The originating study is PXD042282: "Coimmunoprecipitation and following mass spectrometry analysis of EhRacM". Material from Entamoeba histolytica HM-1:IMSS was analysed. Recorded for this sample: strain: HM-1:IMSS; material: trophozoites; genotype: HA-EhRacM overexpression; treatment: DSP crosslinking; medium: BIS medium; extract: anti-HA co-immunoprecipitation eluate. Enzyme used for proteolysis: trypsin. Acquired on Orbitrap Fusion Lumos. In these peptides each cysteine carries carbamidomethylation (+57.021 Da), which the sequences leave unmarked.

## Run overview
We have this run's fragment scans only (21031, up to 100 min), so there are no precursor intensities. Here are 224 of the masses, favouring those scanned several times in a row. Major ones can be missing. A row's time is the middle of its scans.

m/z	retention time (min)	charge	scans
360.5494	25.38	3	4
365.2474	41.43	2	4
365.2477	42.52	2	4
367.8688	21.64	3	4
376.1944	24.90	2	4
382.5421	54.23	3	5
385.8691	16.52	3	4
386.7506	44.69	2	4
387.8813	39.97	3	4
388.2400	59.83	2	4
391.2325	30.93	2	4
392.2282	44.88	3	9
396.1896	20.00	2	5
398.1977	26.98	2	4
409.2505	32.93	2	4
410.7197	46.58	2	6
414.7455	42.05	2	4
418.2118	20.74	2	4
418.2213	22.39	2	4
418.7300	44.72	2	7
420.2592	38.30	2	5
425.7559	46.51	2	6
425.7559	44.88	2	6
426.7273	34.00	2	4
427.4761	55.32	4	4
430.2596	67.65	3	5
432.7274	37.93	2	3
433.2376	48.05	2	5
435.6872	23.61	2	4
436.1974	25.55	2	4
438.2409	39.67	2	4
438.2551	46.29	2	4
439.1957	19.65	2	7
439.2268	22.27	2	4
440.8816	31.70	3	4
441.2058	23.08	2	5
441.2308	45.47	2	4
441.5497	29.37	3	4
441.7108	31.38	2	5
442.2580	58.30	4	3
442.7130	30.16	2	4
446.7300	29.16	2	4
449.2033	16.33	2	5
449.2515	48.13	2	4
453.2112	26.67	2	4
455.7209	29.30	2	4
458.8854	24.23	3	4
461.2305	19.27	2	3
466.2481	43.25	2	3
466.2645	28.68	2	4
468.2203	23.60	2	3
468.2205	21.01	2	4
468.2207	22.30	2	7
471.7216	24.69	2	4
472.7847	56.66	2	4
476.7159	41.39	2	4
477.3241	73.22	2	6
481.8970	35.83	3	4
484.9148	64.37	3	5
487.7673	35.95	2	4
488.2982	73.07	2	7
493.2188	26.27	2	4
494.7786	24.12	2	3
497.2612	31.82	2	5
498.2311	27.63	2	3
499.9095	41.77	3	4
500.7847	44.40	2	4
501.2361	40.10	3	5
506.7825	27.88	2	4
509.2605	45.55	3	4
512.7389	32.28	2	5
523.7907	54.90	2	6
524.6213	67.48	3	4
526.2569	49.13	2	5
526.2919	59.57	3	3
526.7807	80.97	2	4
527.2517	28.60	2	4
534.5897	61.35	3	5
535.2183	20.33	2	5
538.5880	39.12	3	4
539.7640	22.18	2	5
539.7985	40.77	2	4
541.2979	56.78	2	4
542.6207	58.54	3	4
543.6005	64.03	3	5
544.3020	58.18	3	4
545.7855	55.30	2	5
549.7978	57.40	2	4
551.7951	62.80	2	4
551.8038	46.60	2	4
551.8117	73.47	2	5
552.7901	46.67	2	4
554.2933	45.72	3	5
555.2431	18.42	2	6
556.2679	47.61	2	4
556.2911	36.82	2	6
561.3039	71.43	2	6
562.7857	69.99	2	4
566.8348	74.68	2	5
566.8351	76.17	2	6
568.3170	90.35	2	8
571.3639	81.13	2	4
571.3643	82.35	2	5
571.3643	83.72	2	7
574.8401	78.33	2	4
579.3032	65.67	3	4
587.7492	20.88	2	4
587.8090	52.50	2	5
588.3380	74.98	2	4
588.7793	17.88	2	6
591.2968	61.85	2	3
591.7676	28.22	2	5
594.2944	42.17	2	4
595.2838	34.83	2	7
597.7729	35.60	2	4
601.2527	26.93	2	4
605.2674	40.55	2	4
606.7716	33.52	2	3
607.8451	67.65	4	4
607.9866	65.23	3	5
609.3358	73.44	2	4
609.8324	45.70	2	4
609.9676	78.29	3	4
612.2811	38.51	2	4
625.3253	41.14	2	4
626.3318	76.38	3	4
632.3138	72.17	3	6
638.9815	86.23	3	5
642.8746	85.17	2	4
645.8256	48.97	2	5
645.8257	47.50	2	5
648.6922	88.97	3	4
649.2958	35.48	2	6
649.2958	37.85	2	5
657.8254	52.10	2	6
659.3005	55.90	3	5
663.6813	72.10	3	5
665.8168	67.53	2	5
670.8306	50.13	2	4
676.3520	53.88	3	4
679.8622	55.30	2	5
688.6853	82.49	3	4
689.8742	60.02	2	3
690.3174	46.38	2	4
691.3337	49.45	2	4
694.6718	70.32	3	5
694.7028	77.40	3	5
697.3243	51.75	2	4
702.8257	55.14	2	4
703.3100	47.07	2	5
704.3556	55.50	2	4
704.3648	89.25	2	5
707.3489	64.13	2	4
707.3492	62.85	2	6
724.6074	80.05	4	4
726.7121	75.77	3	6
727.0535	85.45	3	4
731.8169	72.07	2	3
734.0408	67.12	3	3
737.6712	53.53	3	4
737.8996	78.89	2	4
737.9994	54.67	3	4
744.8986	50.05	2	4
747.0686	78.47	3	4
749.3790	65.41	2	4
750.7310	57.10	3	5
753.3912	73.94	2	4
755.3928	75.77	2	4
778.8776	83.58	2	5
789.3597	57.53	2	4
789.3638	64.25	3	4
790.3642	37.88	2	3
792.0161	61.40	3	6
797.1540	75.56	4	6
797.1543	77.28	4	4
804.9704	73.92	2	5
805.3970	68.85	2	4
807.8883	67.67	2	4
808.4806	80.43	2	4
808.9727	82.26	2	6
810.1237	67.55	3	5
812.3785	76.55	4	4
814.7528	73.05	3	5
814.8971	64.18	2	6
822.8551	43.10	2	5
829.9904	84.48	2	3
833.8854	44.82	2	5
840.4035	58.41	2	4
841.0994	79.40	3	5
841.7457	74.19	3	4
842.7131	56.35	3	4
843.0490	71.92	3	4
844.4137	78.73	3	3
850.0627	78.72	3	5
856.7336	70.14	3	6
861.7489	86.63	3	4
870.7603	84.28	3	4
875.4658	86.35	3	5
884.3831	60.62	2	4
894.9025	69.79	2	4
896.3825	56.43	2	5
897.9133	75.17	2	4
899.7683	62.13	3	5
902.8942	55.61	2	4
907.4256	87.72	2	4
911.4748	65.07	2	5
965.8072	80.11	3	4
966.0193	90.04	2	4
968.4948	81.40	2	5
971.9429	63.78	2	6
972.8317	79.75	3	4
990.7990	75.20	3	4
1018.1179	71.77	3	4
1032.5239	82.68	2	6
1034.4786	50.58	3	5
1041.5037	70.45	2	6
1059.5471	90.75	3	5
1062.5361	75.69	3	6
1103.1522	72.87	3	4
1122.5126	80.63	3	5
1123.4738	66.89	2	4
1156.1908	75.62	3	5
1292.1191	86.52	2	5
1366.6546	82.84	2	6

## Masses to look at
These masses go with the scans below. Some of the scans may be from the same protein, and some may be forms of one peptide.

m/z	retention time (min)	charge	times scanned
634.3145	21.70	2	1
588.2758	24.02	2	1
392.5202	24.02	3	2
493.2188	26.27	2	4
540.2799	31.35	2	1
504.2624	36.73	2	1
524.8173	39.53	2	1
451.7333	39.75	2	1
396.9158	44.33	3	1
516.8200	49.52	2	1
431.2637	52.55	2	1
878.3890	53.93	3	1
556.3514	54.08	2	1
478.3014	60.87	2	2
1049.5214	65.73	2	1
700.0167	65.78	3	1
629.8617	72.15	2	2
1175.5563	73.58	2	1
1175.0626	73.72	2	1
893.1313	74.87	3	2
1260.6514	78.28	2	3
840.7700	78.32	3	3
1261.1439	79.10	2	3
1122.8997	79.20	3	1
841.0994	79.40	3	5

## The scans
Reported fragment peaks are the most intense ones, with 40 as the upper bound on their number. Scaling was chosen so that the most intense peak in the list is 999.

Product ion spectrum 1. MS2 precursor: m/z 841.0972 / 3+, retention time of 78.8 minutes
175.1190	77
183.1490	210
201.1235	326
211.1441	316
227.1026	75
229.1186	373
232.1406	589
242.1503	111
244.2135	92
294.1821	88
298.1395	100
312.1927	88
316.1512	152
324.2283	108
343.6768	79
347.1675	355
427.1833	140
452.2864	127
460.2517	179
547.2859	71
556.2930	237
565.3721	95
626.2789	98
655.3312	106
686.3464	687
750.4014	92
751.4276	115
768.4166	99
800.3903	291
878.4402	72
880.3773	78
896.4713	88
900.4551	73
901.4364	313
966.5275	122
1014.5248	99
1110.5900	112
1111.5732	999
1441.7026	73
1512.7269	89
Leading candidate: VESEPLIQLADNTPLTNPEIN(deam)GR (99%)
Assigned peaks: 175.1190 y1, 183.1490 internal PL-28, 201.1235 a2, 211.1441 internal PL, 227.1026 internal EP, 229.1186 b2, 232.1406 y2, 242.1503 internal IQ, 294.1821 internal TPL-18, 298.1395 b3-18, 312.1927 internal TPL, 316.1512 b3, 324.2283 internal PLI, 343.6768 y6^2+, 347.1675 y3, 427.1833 b4-18, 452.2864 internal PLIQ, 460.2517 y4, 547.2859 y10-18^2+, 556.2930 y10^2+, 565.3721 internal PLIQL, 655.3312 b6, 686.3464 y6, 750.4014 b7-18, 768.4166 b7, 800.3903 y7, 896.4713 b8, 901.4364 y8, 1014.5248 y9, 1111.5732 y10, 1441.7026 y13, 1512.7269 y14

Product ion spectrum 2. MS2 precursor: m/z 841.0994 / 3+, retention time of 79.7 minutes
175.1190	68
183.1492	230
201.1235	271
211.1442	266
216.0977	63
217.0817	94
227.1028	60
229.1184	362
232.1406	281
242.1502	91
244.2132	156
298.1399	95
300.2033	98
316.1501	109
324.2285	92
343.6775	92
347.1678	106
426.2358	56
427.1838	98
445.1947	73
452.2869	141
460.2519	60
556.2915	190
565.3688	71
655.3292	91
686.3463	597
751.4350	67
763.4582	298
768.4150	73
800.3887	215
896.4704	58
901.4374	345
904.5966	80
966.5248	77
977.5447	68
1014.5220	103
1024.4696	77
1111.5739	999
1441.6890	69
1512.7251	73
The same precursor as scan 1. Shared peaks include scan 1's y6^2+, y7, y8, y9, y10, y10^2+, y13 and y14.
Leading candidate: VESEPLIQLADNTPLTNPEIN(deam)GR (99%)
Assigned peaks: 175.1190 y1, 183.1492 internal PL-28, 201.1235 a2, 211.1442 internal PL, 216.0977 internal NT, 217.0817 internal ES, 227.1028 internal EP, 229.1184 b2, 232.1406 y2, 242.1502 internal IQ, 298.1399 b3-18, 316.1501 b3, 324.2285 internal PLI, 343.6775 y6^2+, 347.1678 y3, 426.2358 internal NTPL, 427.1838 b4-18, 445.1947 b4, 452.2869 internal PLIQ, 460.2519 y4, 556.2915 y10^2+, 565.3688 internal PLIQL, 655.3292 b6, 686.3463 y6, 768.4150 b7, 800.3887 y7, 896.4704 b8, 901.4374 y8, 1014.5220 y9, 1111.5739 y10, 1441.6890 y13, 1512.7251 y14

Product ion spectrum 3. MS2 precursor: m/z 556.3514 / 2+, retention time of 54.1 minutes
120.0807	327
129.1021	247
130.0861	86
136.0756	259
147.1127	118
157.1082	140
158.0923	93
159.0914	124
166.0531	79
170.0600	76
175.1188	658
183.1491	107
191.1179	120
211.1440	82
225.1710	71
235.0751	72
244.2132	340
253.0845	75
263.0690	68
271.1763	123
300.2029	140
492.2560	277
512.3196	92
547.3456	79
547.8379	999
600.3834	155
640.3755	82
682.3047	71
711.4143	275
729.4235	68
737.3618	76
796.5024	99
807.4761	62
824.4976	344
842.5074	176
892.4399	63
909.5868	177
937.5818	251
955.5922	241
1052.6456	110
Leading candidate: RLLEGAALLR (99%)
Assigned peaks: 157.1082 y1-18, 158.0923 y1-17, 175.1188 y1, 271.1763 y2-17, 512.3196 b4, 547.3456 precursor-18^2+, 547.8379 precursor-17^2+, 600.3834 y6, 640.3755 b6, 711.4143 b7, 729.4235 y7, 796.5024 a8, 807.4761 b8-17, 824.4976 b8, 842.5074 y8, 909.5868 a9, 937.5818 b9, 955.5922 y9

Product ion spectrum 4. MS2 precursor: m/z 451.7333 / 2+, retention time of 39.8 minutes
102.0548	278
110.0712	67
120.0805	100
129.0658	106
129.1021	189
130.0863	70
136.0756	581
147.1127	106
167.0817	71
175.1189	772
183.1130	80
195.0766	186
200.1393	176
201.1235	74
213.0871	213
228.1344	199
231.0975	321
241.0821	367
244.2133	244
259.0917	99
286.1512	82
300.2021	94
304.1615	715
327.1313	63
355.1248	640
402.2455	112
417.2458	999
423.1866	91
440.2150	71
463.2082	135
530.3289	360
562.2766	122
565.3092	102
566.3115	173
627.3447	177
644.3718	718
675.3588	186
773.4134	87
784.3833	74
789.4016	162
Leading candidate: EENLLER (99%)
Assigned peaks: 102.0548 a1, 175.1189 y1, 200.1393 internal NL-28, 228.1344 internal NL, 231.0975 a2, 241.0821 b2-18, 259.0917 b2, 286.1512 y2-18, 304.1615 y2, 355.1248 b3-18, 417.2458 y3, 530.3289 y4, 627.3447 y5-17, 644.3718 y5, 773.4134 y6

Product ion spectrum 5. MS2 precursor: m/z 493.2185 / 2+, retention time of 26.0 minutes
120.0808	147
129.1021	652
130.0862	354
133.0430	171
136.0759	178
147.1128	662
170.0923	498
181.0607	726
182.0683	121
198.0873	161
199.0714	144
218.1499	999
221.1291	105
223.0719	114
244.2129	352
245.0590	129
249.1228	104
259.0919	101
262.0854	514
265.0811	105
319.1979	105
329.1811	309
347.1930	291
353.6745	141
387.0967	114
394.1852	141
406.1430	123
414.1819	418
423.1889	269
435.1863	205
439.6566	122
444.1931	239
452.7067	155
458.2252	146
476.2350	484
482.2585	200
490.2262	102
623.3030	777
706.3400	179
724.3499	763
Leading candidate: NM(ox)TFEEAK (99%)
Assigned peaks: 120.0808 imm. F, 129.1021 y1-18, 130.0862 y1-17, 147.1128 y1, 198.0873 b2-64, 218.1499 y2, 221.1291 internal TF-28, 245.0590 b2-17, 249.1228 internal TF, 259.0919 internal EE, 262.0854 b2, 329.1811 y3-18, 347.1930 y3, 353.6745 y6-18^2+, 458.2252 y4-18, 476.2350 y4, 623.3030 y5, 706.3400 y6-18, 724.3499 y6

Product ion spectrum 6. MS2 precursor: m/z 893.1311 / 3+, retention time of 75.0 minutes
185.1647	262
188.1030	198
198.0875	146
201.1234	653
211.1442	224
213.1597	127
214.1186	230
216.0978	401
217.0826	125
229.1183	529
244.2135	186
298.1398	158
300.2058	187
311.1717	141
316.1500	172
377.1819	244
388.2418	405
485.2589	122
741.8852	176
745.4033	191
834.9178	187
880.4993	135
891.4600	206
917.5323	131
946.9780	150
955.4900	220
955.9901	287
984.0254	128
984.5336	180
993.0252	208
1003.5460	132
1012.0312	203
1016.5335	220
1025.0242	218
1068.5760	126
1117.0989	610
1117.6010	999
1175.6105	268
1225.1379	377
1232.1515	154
Relative to scan 2, this peptide measures about 156.10 Da heavier. Shared peaks include scan 2's b2 and b3. Moved by the same mass: scan 2's y2 to 388.2418 (y3 here).
Leading candidate: VESEPLIQLADNTPLTNPEIN(deam)GRR (85%)
Assigned peaks: 188.1030 internal NT-28, 198.0875 internal NT-18, 201.1234 a2, 211.1442 internal PL, 216.0978 internal NT, 217.0826 internal ES, 229.1183 b2, 298.1398 b3-18, 316.1500 b3, 388.2418 y3, 485.2589 y4-18, 741.8852 y13^2+, 834.9178 y15^2+, 891.4600 y16^2+, 946.9780 y17-17^2+, 955.4900 y17^2+, 955.9901 y17^2+ M+1, 1012.0312 y18^2+, 1068.5760 y19^2+, 1117.0989 y20^2+, 1117.6010 y20^2+ M+1, 1225.1379 y22^2+

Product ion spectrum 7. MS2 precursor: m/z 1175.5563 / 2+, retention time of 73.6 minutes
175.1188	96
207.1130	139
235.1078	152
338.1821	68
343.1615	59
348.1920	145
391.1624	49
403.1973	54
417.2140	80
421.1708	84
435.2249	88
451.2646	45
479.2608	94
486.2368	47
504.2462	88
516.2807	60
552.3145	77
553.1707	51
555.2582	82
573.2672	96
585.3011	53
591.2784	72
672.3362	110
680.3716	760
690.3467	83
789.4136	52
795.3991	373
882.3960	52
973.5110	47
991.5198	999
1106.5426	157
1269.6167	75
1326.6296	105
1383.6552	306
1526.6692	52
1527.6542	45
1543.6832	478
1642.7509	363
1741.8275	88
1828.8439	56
Leading candidate: SFLSSSVVCGGYDPVN(deam)GATLYR (99%)
Assigned peaks: 175.1188 y1, 207.1130 a2, 235.1078 b2, 338.1821 y2, 343.1615 internal VN(deam)GA, 348.1920 b3, 417.2140 b4-18, 435.2249 b4, 451.2646 y3, 504.2462 b5-18, 552.3145 y4, 591.2784 b6-18, 680.3716 y6, 690.3467 b7-18, 789.4136 b8-18, 795.3991 y7, 973.5110 y9-18, 991.5198 y9, 1106.5426 y10, 1269.6167 y11, 1326.6296 y12, 1383.6552 y13, 1526.6692 y14-17, 1543.6832 y14, 1642.7509 y15, 1741.8275 y16, 1828.8439 y17

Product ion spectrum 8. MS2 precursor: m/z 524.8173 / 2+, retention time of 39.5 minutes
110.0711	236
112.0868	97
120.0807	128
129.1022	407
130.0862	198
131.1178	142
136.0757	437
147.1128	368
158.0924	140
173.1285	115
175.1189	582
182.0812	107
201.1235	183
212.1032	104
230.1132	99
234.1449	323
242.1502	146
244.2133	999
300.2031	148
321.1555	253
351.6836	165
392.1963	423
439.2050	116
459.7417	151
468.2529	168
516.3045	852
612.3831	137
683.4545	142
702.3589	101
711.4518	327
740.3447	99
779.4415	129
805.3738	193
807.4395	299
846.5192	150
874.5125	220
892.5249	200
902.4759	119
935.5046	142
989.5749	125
Leading candidate: RLQTLVYR (99%)
Assigned peaks: 112.0868 imm. R-17, 136.0757 imm. Y, 158.0924 y1-17, 175.1189 y1, 321.1555 y2-17, 516.3045 precursor-17^2+, 612.3831 b5, 683.4545 a6, 711.4518 b6, 779.4415 y6, 846.5192 a7, 874.5125 b7, 892.5249 y7

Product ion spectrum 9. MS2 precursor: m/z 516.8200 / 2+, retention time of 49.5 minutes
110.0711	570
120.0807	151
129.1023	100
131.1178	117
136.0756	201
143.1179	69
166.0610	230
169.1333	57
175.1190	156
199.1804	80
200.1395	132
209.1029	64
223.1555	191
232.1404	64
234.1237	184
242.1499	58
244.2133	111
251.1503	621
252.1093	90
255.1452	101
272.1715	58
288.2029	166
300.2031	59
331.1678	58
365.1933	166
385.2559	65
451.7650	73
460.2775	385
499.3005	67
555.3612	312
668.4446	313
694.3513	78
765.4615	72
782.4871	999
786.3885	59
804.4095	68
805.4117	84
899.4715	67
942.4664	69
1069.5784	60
Leading candidate: LHNLGILPR (99%)
Assigned peaks: 110.0711 imm. H, 175.1190 y1, 223.1555 a2, 251.1503 b2, 252.1093 internal HN, 255.1452 y2-17, 272.1715 y2, 365.1933 b3, 385.2559 y3, 451.7650 y8-17^2+, 460.2775 y8^2+, 555.3612 y5, 668.4446 y6, 765.4615 y7-17, 782.4871 y7

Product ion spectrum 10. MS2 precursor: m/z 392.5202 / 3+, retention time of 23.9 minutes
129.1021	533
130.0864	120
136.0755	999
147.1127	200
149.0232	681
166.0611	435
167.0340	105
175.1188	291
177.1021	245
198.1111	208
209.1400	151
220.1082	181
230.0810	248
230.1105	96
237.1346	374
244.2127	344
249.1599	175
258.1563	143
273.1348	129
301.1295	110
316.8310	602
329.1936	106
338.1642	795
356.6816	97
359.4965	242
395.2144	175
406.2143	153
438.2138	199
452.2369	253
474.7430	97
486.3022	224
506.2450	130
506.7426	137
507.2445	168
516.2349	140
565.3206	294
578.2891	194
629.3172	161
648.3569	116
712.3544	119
Leading candidate: VHYM(ox)LGHM(ox)R (99%)
Assigned peaks: 136.0755 imm. Y, 175.1188 y1, 198.1111 y3-64^2+, 209.1400 a2, 230.1105 y3^2+, 237.1346 b2, 258.1563 y2-64, 359.4965 y8^3+, 395.2144 y3-64, 452.2369 y4-64, 516.2349 y4, 565.3206 y5-64, 629.3172 y5, 712.3544 y6-64

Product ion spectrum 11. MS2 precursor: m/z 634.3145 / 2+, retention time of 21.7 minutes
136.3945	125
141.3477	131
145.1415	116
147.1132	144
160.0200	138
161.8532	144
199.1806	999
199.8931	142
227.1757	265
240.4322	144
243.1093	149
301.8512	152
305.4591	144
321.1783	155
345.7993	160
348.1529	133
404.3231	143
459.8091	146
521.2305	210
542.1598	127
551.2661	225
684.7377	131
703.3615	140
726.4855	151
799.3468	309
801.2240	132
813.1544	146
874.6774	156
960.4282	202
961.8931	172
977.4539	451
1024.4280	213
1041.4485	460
Leading candidate: IINQM(ox)TTESSK (99%)
Assigned peaks: 147.1132 y1, 199.1806 a2, 227.1757 b2, 243.1093 internal NQ, 321.1783 y3, 521.2305 y9^2+, 551.2661 y5, 799.3468 y7, 977.4539 y9-64, 1024.4280 y9-17, 1041.4485 y9

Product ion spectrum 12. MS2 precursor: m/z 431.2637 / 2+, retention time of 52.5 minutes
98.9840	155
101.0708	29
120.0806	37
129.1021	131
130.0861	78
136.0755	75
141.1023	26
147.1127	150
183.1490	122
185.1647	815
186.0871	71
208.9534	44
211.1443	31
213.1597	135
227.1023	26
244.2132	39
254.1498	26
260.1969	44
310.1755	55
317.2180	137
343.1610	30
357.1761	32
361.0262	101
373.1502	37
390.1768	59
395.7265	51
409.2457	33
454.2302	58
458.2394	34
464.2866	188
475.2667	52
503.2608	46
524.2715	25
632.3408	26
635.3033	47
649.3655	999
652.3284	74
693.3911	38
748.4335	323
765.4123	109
Leading candidate: LVGQFGLK (99%)
Assigned peaks: 101.0708 imm. Q, 120.0806 imm. F, 129.1021 y1-18, 130.0861 y1-17, 147.1127 y1, 185.1647 a2, 186.0871 internal GQ, 213.1597 b2, 260.1969 y2, 317.2180 y3, 390.1768 internal GQFG, 464.2866 y4, 632.3408 y6-17, 649.3655 y6, 748.4335 y7

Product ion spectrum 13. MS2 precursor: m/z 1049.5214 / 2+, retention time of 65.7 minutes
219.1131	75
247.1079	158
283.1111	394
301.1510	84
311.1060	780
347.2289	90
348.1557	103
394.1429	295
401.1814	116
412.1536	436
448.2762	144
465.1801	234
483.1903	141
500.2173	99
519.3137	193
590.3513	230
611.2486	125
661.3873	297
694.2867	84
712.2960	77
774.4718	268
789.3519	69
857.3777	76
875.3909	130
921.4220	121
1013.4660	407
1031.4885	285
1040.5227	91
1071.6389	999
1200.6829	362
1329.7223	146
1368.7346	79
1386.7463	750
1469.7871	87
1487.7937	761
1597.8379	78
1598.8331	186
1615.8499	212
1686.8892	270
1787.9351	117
Leading candidate: M(ox)YTAQTGEEPTVLAAATSIK (99%)
Assigned peaks: 247.1079 b2-64, 283.1111 a2, 301.1510 internal TAQ, 311.1060 b2, 347.2289 y3, 348.1557 b3-64, 394.1429 b3-18, 412.1536 b3, 448.2762 y4, 465.1801 b4-18, 483.1903 b4, 519.3137 y5, 590.3513 y6, 611.2486 b5, 661.3873 y7, 694.2867 b6-18, 712.2960 b6, 774.4718 y8, 1040.5227 precursor-18^2+, 1071.6389 y11, 1200.6829 y12, 1329.7223 y13, 1368.7346 y14-18, 1386.7463 y14, 1469.7871 y15-18, 1487.7937 y15, 1597.8379 y16-18, 1598.8331 y16-17, 1615.8499 y16, 1686.8892 y17, 1787.9351 y18

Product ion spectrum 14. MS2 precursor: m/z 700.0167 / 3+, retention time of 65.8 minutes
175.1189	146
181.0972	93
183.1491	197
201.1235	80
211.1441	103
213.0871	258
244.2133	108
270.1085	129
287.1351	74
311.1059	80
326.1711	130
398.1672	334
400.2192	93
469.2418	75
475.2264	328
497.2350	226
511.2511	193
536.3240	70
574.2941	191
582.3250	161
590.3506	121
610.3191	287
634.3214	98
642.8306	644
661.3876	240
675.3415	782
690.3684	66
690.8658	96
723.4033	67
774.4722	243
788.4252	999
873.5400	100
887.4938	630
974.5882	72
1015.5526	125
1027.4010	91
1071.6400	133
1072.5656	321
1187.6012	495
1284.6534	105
The same neutral mass as scan 13, in a different charge state and at about the same time. Recurring here: that scan's b2, y6, y7, y8 and y11.
Leading candidate: M(ox)YTAQTGEEPTVLAAATSIK (90%)
Assigned peaks: 311.1059 b2, 536.3240 y11^2+, 590.3506 y6, 661.3876 y7, 774.4722 y8, 873.5400 y9, 974.5882 y10, 1027.4010 b9, 1071.6400 y11

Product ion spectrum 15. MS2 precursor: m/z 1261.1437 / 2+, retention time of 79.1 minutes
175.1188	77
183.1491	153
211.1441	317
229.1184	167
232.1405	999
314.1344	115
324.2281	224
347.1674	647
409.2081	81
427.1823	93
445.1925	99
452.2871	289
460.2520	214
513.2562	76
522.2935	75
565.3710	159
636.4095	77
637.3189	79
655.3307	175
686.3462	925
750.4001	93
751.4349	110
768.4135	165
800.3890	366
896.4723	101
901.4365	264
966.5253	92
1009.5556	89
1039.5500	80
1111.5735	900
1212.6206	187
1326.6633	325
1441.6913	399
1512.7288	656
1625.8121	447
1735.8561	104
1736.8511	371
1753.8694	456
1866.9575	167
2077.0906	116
The same neutral mass as scan 1, in a different charge state and at about the same time. The peaks in common include that scan's y3, y4, y6, y7, y8, y10, y13 and y14.
Leading candidate: VESEPLIQLADNTPLTNPEIN(deam)GR (99%)
Assigned peaks: 175.1188 y1, 183.1491 internal PL-28, 211.1441 internal PL, 229.1184 b2, 232.1405 y2, 314.1344 internal SEP, 324.2281 internal PLI, 347.1674 y3, 427.1823 b4-18, 445.1925 b4, 452.2871 internal PLIQ, 460.2520 y4, 565.3710 internal PLIQL, 636.4095 internal PLIQLA, 637.3189 b6-18, 655.3307 b6, 686.3462 y6, 750.4001 b7-18, 768.4135 b7, 800.3890 y7, 896.4723 b8, 901.4365 y8, 1009.5556 b9, 1111.5735 y10, 1212.6206 y11, 1326.6633 y12, 1441.6913 y13, 1512.7288 y14, 1625.8121 y15, 1735.8561 y16-18, 1736.8511 y16-17, 1753.8694 y16, 1866.9575 y17, 2077.0906 y19

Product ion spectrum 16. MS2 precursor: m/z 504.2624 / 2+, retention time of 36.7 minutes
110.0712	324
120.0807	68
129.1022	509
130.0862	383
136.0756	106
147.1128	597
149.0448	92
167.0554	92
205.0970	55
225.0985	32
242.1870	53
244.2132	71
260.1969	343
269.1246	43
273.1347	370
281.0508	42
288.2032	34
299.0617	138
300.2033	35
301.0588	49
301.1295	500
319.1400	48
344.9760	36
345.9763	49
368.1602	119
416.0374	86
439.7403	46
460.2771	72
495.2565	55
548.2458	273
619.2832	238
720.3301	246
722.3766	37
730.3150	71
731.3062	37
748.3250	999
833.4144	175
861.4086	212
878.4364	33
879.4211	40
Leading candidate: ERFDAELK (99%)
Assigned peaks: 120.0807 imm. F, 129.1022 y1-18, 130.0862 y1-17, 147.1128 y1, 242.1870 y2-18, 260.1969 y2, 269.1246 b2-17, 439.7403 y7^2+, 460.2771 y4, 495.2565 precursor-18^2+, 548.2458 b4, 619.2832 b5, 720.3301 a6, 722.3766 y6, 730.3150 b6-18, 731.3062 b6-17, 748.3250 b6, 833.4144 a7, 861.4086 b7

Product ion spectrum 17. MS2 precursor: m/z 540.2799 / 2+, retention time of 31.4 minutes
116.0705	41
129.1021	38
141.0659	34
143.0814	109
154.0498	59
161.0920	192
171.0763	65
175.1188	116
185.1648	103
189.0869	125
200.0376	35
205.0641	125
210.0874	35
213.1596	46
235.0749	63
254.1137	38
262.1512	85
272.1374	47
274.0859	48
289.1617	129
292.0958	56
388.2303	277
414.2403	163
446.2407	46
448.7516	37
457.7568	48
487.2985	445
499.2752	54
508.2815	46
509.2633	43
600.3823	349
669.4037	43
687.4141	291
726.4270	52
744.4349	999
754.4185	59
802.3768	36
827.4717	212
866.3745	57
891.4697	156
Leading candidate: TSM(ox)GSIVVNR (99%)
Assigned peaks: 161.0920 a2, 171.0763 b2-18, 175.1188 y1, 185.1648 internal IV-28, 189.0869 b2, 205.0641 internal M(ox)G, 213.1596 internal IV, 235.0749 internal SM(ox), 272.1374 y2-17, 274.0859 internal SM(ox)G-18, 289.1617 y2, 292.0958 internal SM(ox)G, 388.2303 y3, 414.2403 y8-64^2+, 446.2407 y8^2+, 487.2985 y4, 508.2815 precursor-64^2+, 600.3823 y5, 669.4037 y6-18, 687.4141 y6, 726.4270 y7-18, 744.4349 y7, 827.4717 y8-64, 891.4697 y8

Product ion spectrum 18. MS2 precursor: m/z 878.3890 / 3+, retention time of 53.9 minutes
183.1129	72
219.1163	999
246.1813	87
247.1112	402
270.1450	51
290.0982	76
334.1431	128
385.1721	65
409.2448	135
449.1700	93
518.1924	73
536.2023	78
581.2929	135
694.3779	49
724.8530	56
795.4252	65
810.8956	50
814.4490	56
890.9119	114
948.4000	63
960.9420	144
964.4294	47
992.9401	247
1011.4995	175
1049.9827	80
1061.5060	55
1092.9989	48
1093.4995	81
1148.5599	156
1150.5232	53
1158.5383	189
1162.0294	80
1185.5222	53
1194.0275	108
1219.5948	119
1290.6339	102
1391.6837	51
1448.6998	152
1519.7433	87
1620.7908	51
Leading candidate: M(ox)VSDSIGM(ox)CTAGTAAHSETIGDYVK (99%)
Assigned peaks: 183.1129 b2-64, 219.1163 a2, 246.1813 y2, 247.1112 b2, 270.1450 b3-64, 290.0982 internal SDS, 334.1431 b3, 385.1721 b4-64, 409.2448 y3, 449.1700 b4, 518.1924 b5-18, 536.2023 b5, 581.2929 y5, 694.3779 y6, 724.8530 y14^2+, 795.4252 y7, 810.8956 y16^2+, 890.9119 y17^2+, 960.9420 y19-64^2+, 964.4294 y18^2+, 992.9401 y19^2+, 1011.4995 y9, 1092.9989 y21^2+, 1093.4995 y21^2+ M+1, 1148.5599 y10, 1162.0294 y23-64^2+, 1185.5222 y23-17^2+, 1194.0275 y23^2+, 1219.5948 y11, 1290.6339 y12, 1391.6837 y13, 1448.6998 y14, 1519.7433 y15, 1620.7908 y16

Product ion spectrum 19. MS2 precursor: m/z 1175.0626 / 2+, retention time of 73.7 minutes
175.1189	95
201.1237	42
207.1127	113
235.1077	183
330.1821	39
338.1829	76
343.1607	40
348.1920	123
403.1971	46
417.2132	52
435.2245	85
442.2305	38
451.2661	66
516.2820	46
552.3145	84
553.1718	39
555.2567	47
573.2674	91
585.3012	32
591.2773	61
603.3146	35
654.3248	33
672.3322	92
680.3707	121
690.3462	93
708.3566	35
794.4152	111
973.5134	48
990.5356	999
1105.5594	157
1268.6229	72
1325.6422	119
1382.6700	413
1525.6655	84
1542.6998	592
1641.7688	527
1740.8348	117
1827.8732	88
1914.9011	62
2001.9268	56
Relative to scan 7, the neutral mass is about 0.99 Da lighter. Shared peaks include that scan's b2, b3, b4, y1, y2, y3, y4 and y6. Shifted by that mass: scan 7's y7 to 794.4152, y9 to 990.5356, y10 to 1105.5594, y11 to 1268.6229, y12 to 1325.6422.
Leading candidate: SFLSSSVVCGGYDPVNGATLYR (99%)
Assigned peaks: 175.1189 y1, 201.1237 internal LS, 207.1127 a2, 235.1077 b2, 330.1821 b3-18, 338.1829 y2, 348.1920 b3, 417.2132 b4-18, 435.2245 b4, 451.2661 y3, 552.3145 y4, 591.2773 b6-18, 654.3248 y12-18^2+, 680.3707 y6, 690.3462 b7-18, 708.3566 b7, 794.4152 y7, 973.5134 y9-17, 990.5356 y9, 1105.5594 y10, 1268.6229 y11, 1325.6422 y12, 1382.6700 y13, 1525.6655 y14-17, 1542.6998 y14, 1641.7688 y15, 1740.8348 y16, 1827.8732 y17, 1914.9011 y18, 2001.9268 y19

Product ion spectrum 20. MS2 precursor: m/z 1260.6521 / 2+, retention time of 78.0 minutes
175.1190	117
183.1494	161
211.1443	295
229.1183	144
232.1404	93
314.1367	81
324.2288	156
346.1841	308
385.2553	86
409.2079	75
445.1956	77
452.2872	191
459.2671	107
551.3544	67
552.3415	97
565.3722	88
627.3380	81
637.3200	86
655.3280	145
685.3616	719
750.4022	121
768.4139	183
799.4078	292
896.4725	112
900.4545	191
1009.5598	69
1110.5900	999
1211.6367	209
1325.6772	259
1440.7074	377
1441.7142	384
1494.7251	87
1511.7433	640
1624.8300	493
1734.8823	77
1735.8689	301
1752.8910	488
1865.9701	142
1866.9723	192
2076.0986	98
Against scan 1, the neutral mass is about 0.98 Da lighter. Recurring here: that scan's b2, b6, b7, b8, y1 and y2. Moved by the same mass: that scan's y3 to 346.1841, y4 to 459.2671, y6 to 685.3616, y7 to 799.4078, y8 to 900.4545.
Leading candidate: VESEPLIQLADNTPLTNPEINGR (99%)
Assigned peaks: 175.1190 y1, 183.1494 internal PL-28, 211.1443 internal PL, 229.1183 b2, 232.1404 y2, 314.1367 internal SEP, 324.2288 internal PLI, 346.1841 y3, 445.1956 b4, 452.2872 internal PLIQ, 459.2671 y4, 565.3722 internal PLIQL, 627.3380 a6, 637.3200 b6-18, 655.3280 b6, 685.3616 y6, 750.4022 b7-18, 768.4139 b7, 799.4078 y7, 896.4725 b8, 900.4545 y8, 1009.5598 b9, 1110.5900 y10, 1211.6367 y11, 1325.6772 y12, 1440.7074 y13, 1441.7142 y13 M+1, 1494.7251 y14-17, 1511.7433 y14, 1624.8300 y15, 1734.8823 y16-18, 1735.8689 y16-17, 1752.8910 y16, 1865.9701 y17, 1866.9723 y17 M+1, 2076.0986 y19

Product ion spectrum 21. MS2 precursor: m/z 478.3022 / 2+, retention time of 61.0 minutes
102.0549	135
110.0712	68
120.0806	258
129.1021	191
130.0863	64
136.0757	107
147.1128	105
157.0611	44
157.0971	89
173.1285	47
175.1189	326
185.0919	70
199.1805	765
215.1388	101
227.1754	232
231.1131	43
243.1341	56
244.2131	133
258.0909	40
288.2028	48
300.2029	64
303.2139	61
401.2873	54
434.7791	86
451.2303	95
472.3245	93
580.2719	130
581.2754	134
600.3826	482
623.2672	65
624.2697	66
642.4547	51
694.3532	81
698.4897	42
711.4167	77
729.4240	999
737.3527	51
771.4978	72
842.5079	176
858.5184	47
Against scan 3, this peptide measures about 156.10 Da lighter. The peaks in common include scan 3's y1, y6, y7 and y8.
Leading candidate: LLEGAALLR (99%)
Assigned peaks: 102.0549 imm. E, 175.1189 y1, 199.1805 a2, 215.1388 internal LE-28, 227.1754 b2, 243.1341 internal LE, 288.2028 y2, 401.2873 y3, 472.3245 y4, 600.3826 y6, 711.4167 y7-18, 729.4240 y7, 842.5079 y8

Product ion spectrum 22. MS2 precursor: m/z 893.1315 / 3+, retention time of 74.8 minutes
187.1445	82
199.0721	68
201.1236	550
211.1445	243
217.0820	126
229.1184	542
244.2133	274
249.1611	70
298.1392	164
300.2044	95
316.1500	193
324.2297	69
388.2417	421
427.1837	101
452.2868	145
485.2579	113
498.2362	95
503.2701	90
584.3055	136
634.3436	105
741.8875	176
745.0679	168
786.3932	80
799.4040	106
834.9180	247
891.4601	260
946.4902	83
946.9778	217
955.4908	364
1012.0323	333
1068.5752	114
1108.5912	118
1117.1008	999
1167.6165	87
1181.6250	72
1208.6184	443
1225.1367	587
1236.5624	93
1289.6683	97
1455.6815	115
Same precursor as scan 6 and at about the same time. Recurring here: that scan's y13^2+, y15^2+, y16^2+, y17^2+, y18^2+, y19^2+, y20^2+ and y22^2+.
Leading candidate: VESEPLIQLADNTPLTNPEIN(deam)GRR (98%)
Assigned peaks: 199.0721 internal ES-18, 201.1236 a2, 211.1445 internal PL, 217.0820 internal ES, 229.1184 b2, 298.1392 b3-18, 316.1500 b3, 324.2297 internal PLI, 388.2417 y3, 427.1837 b4-18, 452.2868 internal PLIQ, 485.2579 y4-18, 503.2701 y4, 634.3436 y11^2+, 741.8875 y13^2+, 799.4040 y14^2+, 834.9180 y15^2+, 891.4601 y16^2+, 946.4902 y17-18^2+, 946.9778 y17-17^2+, 955.4908 y17^2+, 1012.0323 y18^2+, 1068.5752 y19^2+, 1108.5912 y20-17^2+, 1117.1008 y20^2+, 1181.6250 y21^2+, 1225.1367 y22^2+, 1289.6683 y23^2+

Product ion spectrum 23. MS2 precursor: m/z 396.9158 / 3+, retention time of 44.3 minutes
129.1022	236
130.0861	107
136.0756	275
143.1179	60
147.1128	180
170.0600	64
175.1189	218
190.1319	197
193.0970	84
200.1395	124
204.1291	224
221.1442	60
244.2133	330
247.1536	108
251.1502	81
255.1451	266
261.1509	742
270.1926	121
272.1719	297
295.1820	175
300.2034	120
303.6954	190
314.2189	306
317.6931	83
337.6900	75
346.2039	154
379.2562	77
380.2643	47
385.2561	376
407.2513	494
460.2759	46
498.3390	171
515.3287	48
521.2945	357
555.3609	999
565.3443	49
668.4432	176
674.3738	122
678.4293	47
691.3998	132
Relative to scan 9, the neutral mass is about 156.10 Da heavier. Recurring here: that scan's y1, y2, y3, y5, y6 and y8^2+. Moved by the same mass: scan 9's b2 to 407.2513 (b3 here), b3 to 521.2945 (b4 here).
Leading candidate: RLHNLGILPR (99%)
Assigned peaks: 175.1189 y1, 204.1291 b3^2+, 251.1502 internal LH, 255.1451 y2-17, 261.1509 b4^2+, 270.1926 b2, 272.1719 y2, 317.6931 b5^2+, 337.6900 b6-17^2+, 346.2039 b6^2+, 379.2562 a3, 385.2561 y3, 407.2513 b3, 460.2759 y8^2+, 498.3390 y4, 521.2945 b4, 555.3609 y5, 668.4432 y6, 674.3738 b6-17, 691.3998 b6

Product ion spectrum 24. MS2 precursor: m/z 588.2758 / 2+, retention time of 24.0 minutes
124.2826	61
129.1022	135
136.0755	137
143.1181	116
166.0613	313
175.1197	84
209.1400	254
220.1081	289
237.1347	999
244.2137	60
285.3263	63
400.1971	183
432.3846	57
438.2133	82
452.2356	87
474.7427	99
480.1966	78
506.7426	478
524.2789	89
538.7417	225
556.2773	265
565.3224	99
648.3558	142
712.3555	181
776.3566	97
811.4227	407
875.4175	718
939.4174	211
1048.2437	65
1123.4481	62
Leading candidate: VHYM(ox)LGHM(ox)R (99%)
Assigned peaks: 136.0755 imm. Y, 175.1197 y1, 209.1400 a2, 237.1347 b2, 400.1971 b3, 452.2356 y4-64, 506.7426 y8-64^2+, 538.7417 y8^2+, 556.2773 precursor-64^2+, 565.3224 y5-64, 712.3555 y6-64, 776.3566 y6, 875.4175 y7-64, 939.4174 y7

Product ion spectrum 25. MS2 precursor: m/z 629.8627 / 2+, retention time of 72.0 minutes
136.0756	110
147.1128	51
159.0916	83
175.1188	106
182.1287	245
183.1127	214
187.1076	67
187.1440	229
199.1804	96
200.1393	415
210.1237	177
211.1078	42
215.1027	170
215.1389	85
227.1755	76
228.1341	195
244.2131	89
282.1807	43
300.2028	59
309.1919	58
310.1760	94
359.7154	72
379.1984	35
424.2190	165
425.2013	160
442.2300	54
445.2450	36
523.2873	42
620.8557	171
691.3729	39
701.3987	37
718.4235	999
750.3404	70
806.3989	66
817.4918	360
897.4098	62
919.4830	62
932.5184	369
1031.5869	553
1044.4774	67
Leading candidate: QVVDVPSFLVR (99%)
Assigned peaks: 175.1188 y1, 187.1076 internal VD-28, 200.1393 a2, 210.1237 b2-18, 211.1078 b2-17, 215.1027 internal VD, 228.1341 b2, 309.1919 b3-18, 310.1760 b3-17, 359.7154 y6^2+, 424.2190 b4-18, 425.2013 b4-17, 442.2300 b4, 445.2450 internal PSFL, 523.2873 b5-18, 620.8557 precursor-18^2+, 701.3987 y6-17, 718.4235 y6, 817.4918 y7, 932.5184 y8, 1031.5869 y9

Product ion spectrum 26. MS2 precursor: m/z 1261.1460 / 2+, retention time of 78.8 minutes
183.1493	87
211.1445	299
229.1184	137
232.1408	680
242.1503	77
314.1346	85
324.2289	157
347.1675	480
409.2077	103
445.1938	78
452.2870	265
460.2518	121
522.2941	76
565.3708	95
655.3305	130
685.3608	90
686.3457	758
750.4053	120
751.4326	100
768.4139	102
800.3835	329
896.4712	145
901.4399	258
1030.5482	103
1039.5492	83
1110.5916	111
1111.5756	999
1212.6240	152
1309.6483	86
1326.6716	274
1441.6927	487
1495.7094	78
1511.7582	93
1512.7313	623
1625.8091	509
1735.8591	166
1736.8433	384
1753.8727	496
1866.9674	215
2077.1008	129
Same neutral mass as scan 2, at another charge. Recurring here: that scan's y3, y4, y6, y7, y8, y10, y13 and y14.
Leading candidate: VESEPLIQLADNTPLTNPEIN(deam)GR (99%)
Assigned peaks: 183.1493 internal PL-28, 211.1445 internal PL, 229.1184 b2, 232.1408 y2, 242.1503 internal IQ, 314.1346 internal SEP, 324.2289 internal PLI, 347.1675 y3, 445.1938 b4, 452.2870 internal PLIQ, 460.2518 y4, 565.3708 internal PLIQL, 655.3305 b6, 686.3457 y6, 750.4053 b7-18, 768.4139 b7, 800.3835 y7, 896.4712 b8, 901.4399 y8, 1111.5756 y10, 1212.6240 y11, 1326.6716 y12, 1441.6927 y13, 1495.7094 y14-17, 1512.7313 y14, 1625.8091 y15, 1735.8591 y16-18, 1736.8433 y16-17, 1753.8727 y16, 1866.9674 y17, 2077.1008 y19

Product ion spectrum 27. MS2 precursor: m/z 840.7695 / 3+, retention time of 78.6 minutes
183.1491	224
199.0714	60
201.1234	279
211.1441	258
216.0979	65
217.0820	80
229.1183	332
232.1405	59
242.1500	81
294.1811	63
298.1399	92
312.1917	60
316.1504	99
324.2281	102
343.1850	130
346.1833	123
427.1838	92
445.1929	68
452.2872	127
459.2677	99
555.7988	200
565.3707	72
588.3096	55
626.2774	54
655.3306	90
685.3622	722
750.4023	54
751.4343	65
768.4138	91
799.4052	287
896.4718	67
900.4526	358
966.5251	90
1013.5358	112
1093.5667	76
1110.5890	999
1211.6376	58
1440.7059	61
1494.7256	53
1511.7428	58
Same neutral mass as scan 20, in a different charge state. Recurring here: that scan's y4, y6, y7, y8, y10, y11, y13 and y14.
Leading candidate: VESEPLIQLADNTPLTNPEINGR (99%)
Assigned peaks: 183.1491 internal PL-28, 199.0714 internal ES-18, 201.1234 a2, 211.1441 internal PL, 216.0979 internal NT, 217.0820 internal ES, 229.1183 b2, 232.1405 y2, 242.1500 internal IQ, 294.1811 internal TPL-18, 298.1399 b3-18, 312.1917 internal TPL, 316.1504 b3, 324.2281 internal PLI, 343.1850 y6^2+, 346.1833 y3, 427.1838 b4-18, 445.1929 b4, 452.2872 internal PLIQ, 459.2677 y4, 555.7988 y10^2+, 565.3707 internal PLIQL, 588.3096 y5, 655.3306 b6, 685.3622 y6, 750.4023 b7-18, 768.4138 b7, 799.4052 y7, 896.4718 b8, 900.4526 y8, 1013.5358 y9, 1093.5667 y10-17, 1110.5890 y10, 1211.6376 y11, 1440.7059 y13, 1494.7256 y14-17, 1511.7428 y14

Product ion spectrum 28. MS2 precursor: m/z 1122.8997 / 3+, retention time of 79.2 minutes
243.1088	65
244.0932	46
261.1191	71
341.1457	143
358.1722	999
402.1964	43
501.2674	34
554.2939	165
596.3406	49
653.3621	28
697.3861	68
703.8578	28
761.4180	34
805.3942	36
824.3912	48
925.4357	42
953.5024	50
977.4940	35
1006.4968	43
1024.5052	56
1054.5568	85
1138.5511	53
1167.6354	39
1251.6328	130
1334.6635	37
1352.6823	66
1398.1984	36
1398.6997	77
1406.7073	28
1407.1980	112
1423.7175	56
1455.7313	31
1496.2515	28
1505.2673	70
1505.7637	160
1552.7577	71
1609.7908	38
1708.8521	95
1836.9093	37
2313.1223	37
Leading candidate: DGSSGGIIHTVNITAEGVQSEFITGDKVPVPQN (99%)
Assigned peaks: 243.1088 y2-18, 244.0932 y2-17, 261.1191 y2, 341.1457 y3-17, 358.1722 y3, 402.1964 internal TGDK, 554.2939 y5, 653.3621 y6, 805.3942 b17^2+, 824.3912 b9, 925.4357 b10, 953.5024 y9, 1006.4968 b11-18, 1024.5052 b11, 1054.5568 y10, 1138.5511 b12, 1167.6354 y11, 1251.6328 b13, 1334.6635 b14-18, 1352.6823 b14, 1398.1984 b28-18^2+, 1398.6997 b28-17^2+, 1407.1980 b28^2+, 1423.7175 b15, 1455.7313 b29^2+, 1496.2515 b30-18^2+, 1505.2673 b30^2+, 1505.7637 b30^2+ M+1, 1552.7577 b16, 1609.7908 b17, 1708.8521 b18, 1836.9093 b19, 2313.1223 b23

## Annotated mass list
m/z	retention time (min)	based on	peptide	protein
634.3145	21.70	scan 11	IINQM(ox)TTESSK	Vacuolar protein sorting-associated protein (C4LTP4)
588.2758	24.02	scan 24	VHYM(ox)LGHM(ox)R	2.t00127
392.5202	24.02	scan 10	VHYM(ox)LGHM(ox)R	2.t00127
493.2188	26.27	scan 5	NM(ox)TFEEAK	proteasome endopeptidase complex (C4M0I9)
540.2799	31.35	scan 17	TSM(ox)GSIVVNR	proteasome endopeptidase complex (C4M0I9)
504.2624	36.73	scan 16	ERFDAELK	2.t00127
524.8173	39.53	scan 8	RLQTLVYR	2.t00127
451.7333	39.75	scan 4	EENLLER	2.t00127
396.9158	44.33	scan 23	RLHNLGILPR	2.t00127
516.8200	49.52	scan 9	LHNLGILPR	2.t00127
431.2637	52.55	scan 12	LVGQFGLK	2.t00127
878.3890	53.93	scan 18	M(ox)VSDSIGM(ox)CTAGTAAHSETIGDYVK	proteasome endopeptidase complex (C4M0I9)
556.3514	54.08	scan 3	RLLEGAALLR	2.t00127
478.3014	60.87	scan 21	LLEGAALLR	2.t00127
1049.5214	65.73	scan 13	M(ox)YTAQTGEEPTVLAAATSIK	proteasome endopeptidase complex (C4M0I9)
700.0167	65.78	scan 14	M(ox)YTAQTGEEPTVLAAATSIK	proteasome endopeptidase complex (C4M0I9)
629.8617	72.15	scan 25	QVVDVPSFLVR	2.t00127
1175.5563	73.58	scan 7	SFLSSSVVCGGYDPVN(deam)GATLYR	proteasome endopeptidase complex (C4M0I9)
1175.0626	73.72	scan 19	SFLSSSVVCGGYDPVNGATLYR	proteasome endopeptidase complex (C4M0I9)
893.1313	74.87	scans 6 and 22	VESEPLIQLADNTPLTNPEIN(deam)GRR	2.t00127
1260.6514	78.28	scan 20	VESEPLIQLADNTPLTNPEINGR	2.t00127
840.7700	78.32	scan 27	VESEPLIQLADNTPLTNPEINGR	2.t00127
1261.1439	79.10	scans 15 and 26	VESEPLIQLADNTPLTNPEIN(deam)GR	2.t00127
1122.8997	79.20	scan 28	DGSSGGIIHTVNITAEGVQSEFITGDKVPVPQN	proteasome endopeptidase complex (C4M0I9)
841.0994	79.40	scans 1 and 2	VESEPLIQLADNTPLTNPEIN(deam)GR	2.t00127

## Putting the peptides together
- Scans 1, 2, 3, 4, 6, 8, 9, 10, 12, 15, 16, 20, 21, 22, 23, 24, 25, 26 and 27: 12 peptides of Small ribosomal subunit protein uS4 (2.t00127, O15612). These scans cover residues 22-37, 45-53, 69-88, 101-115 and 139-173 of its 185 residues.
- Scans 5, 7, 13, 14, 17, 18, 19 and 28: 6 peptides of proteasome endopeptidase complex (EHI_024470, C4M0I9). These scans cover residues 34-43, 50-74, 79-98, 106-127, 160-167 and 181-213 of its 213 residues.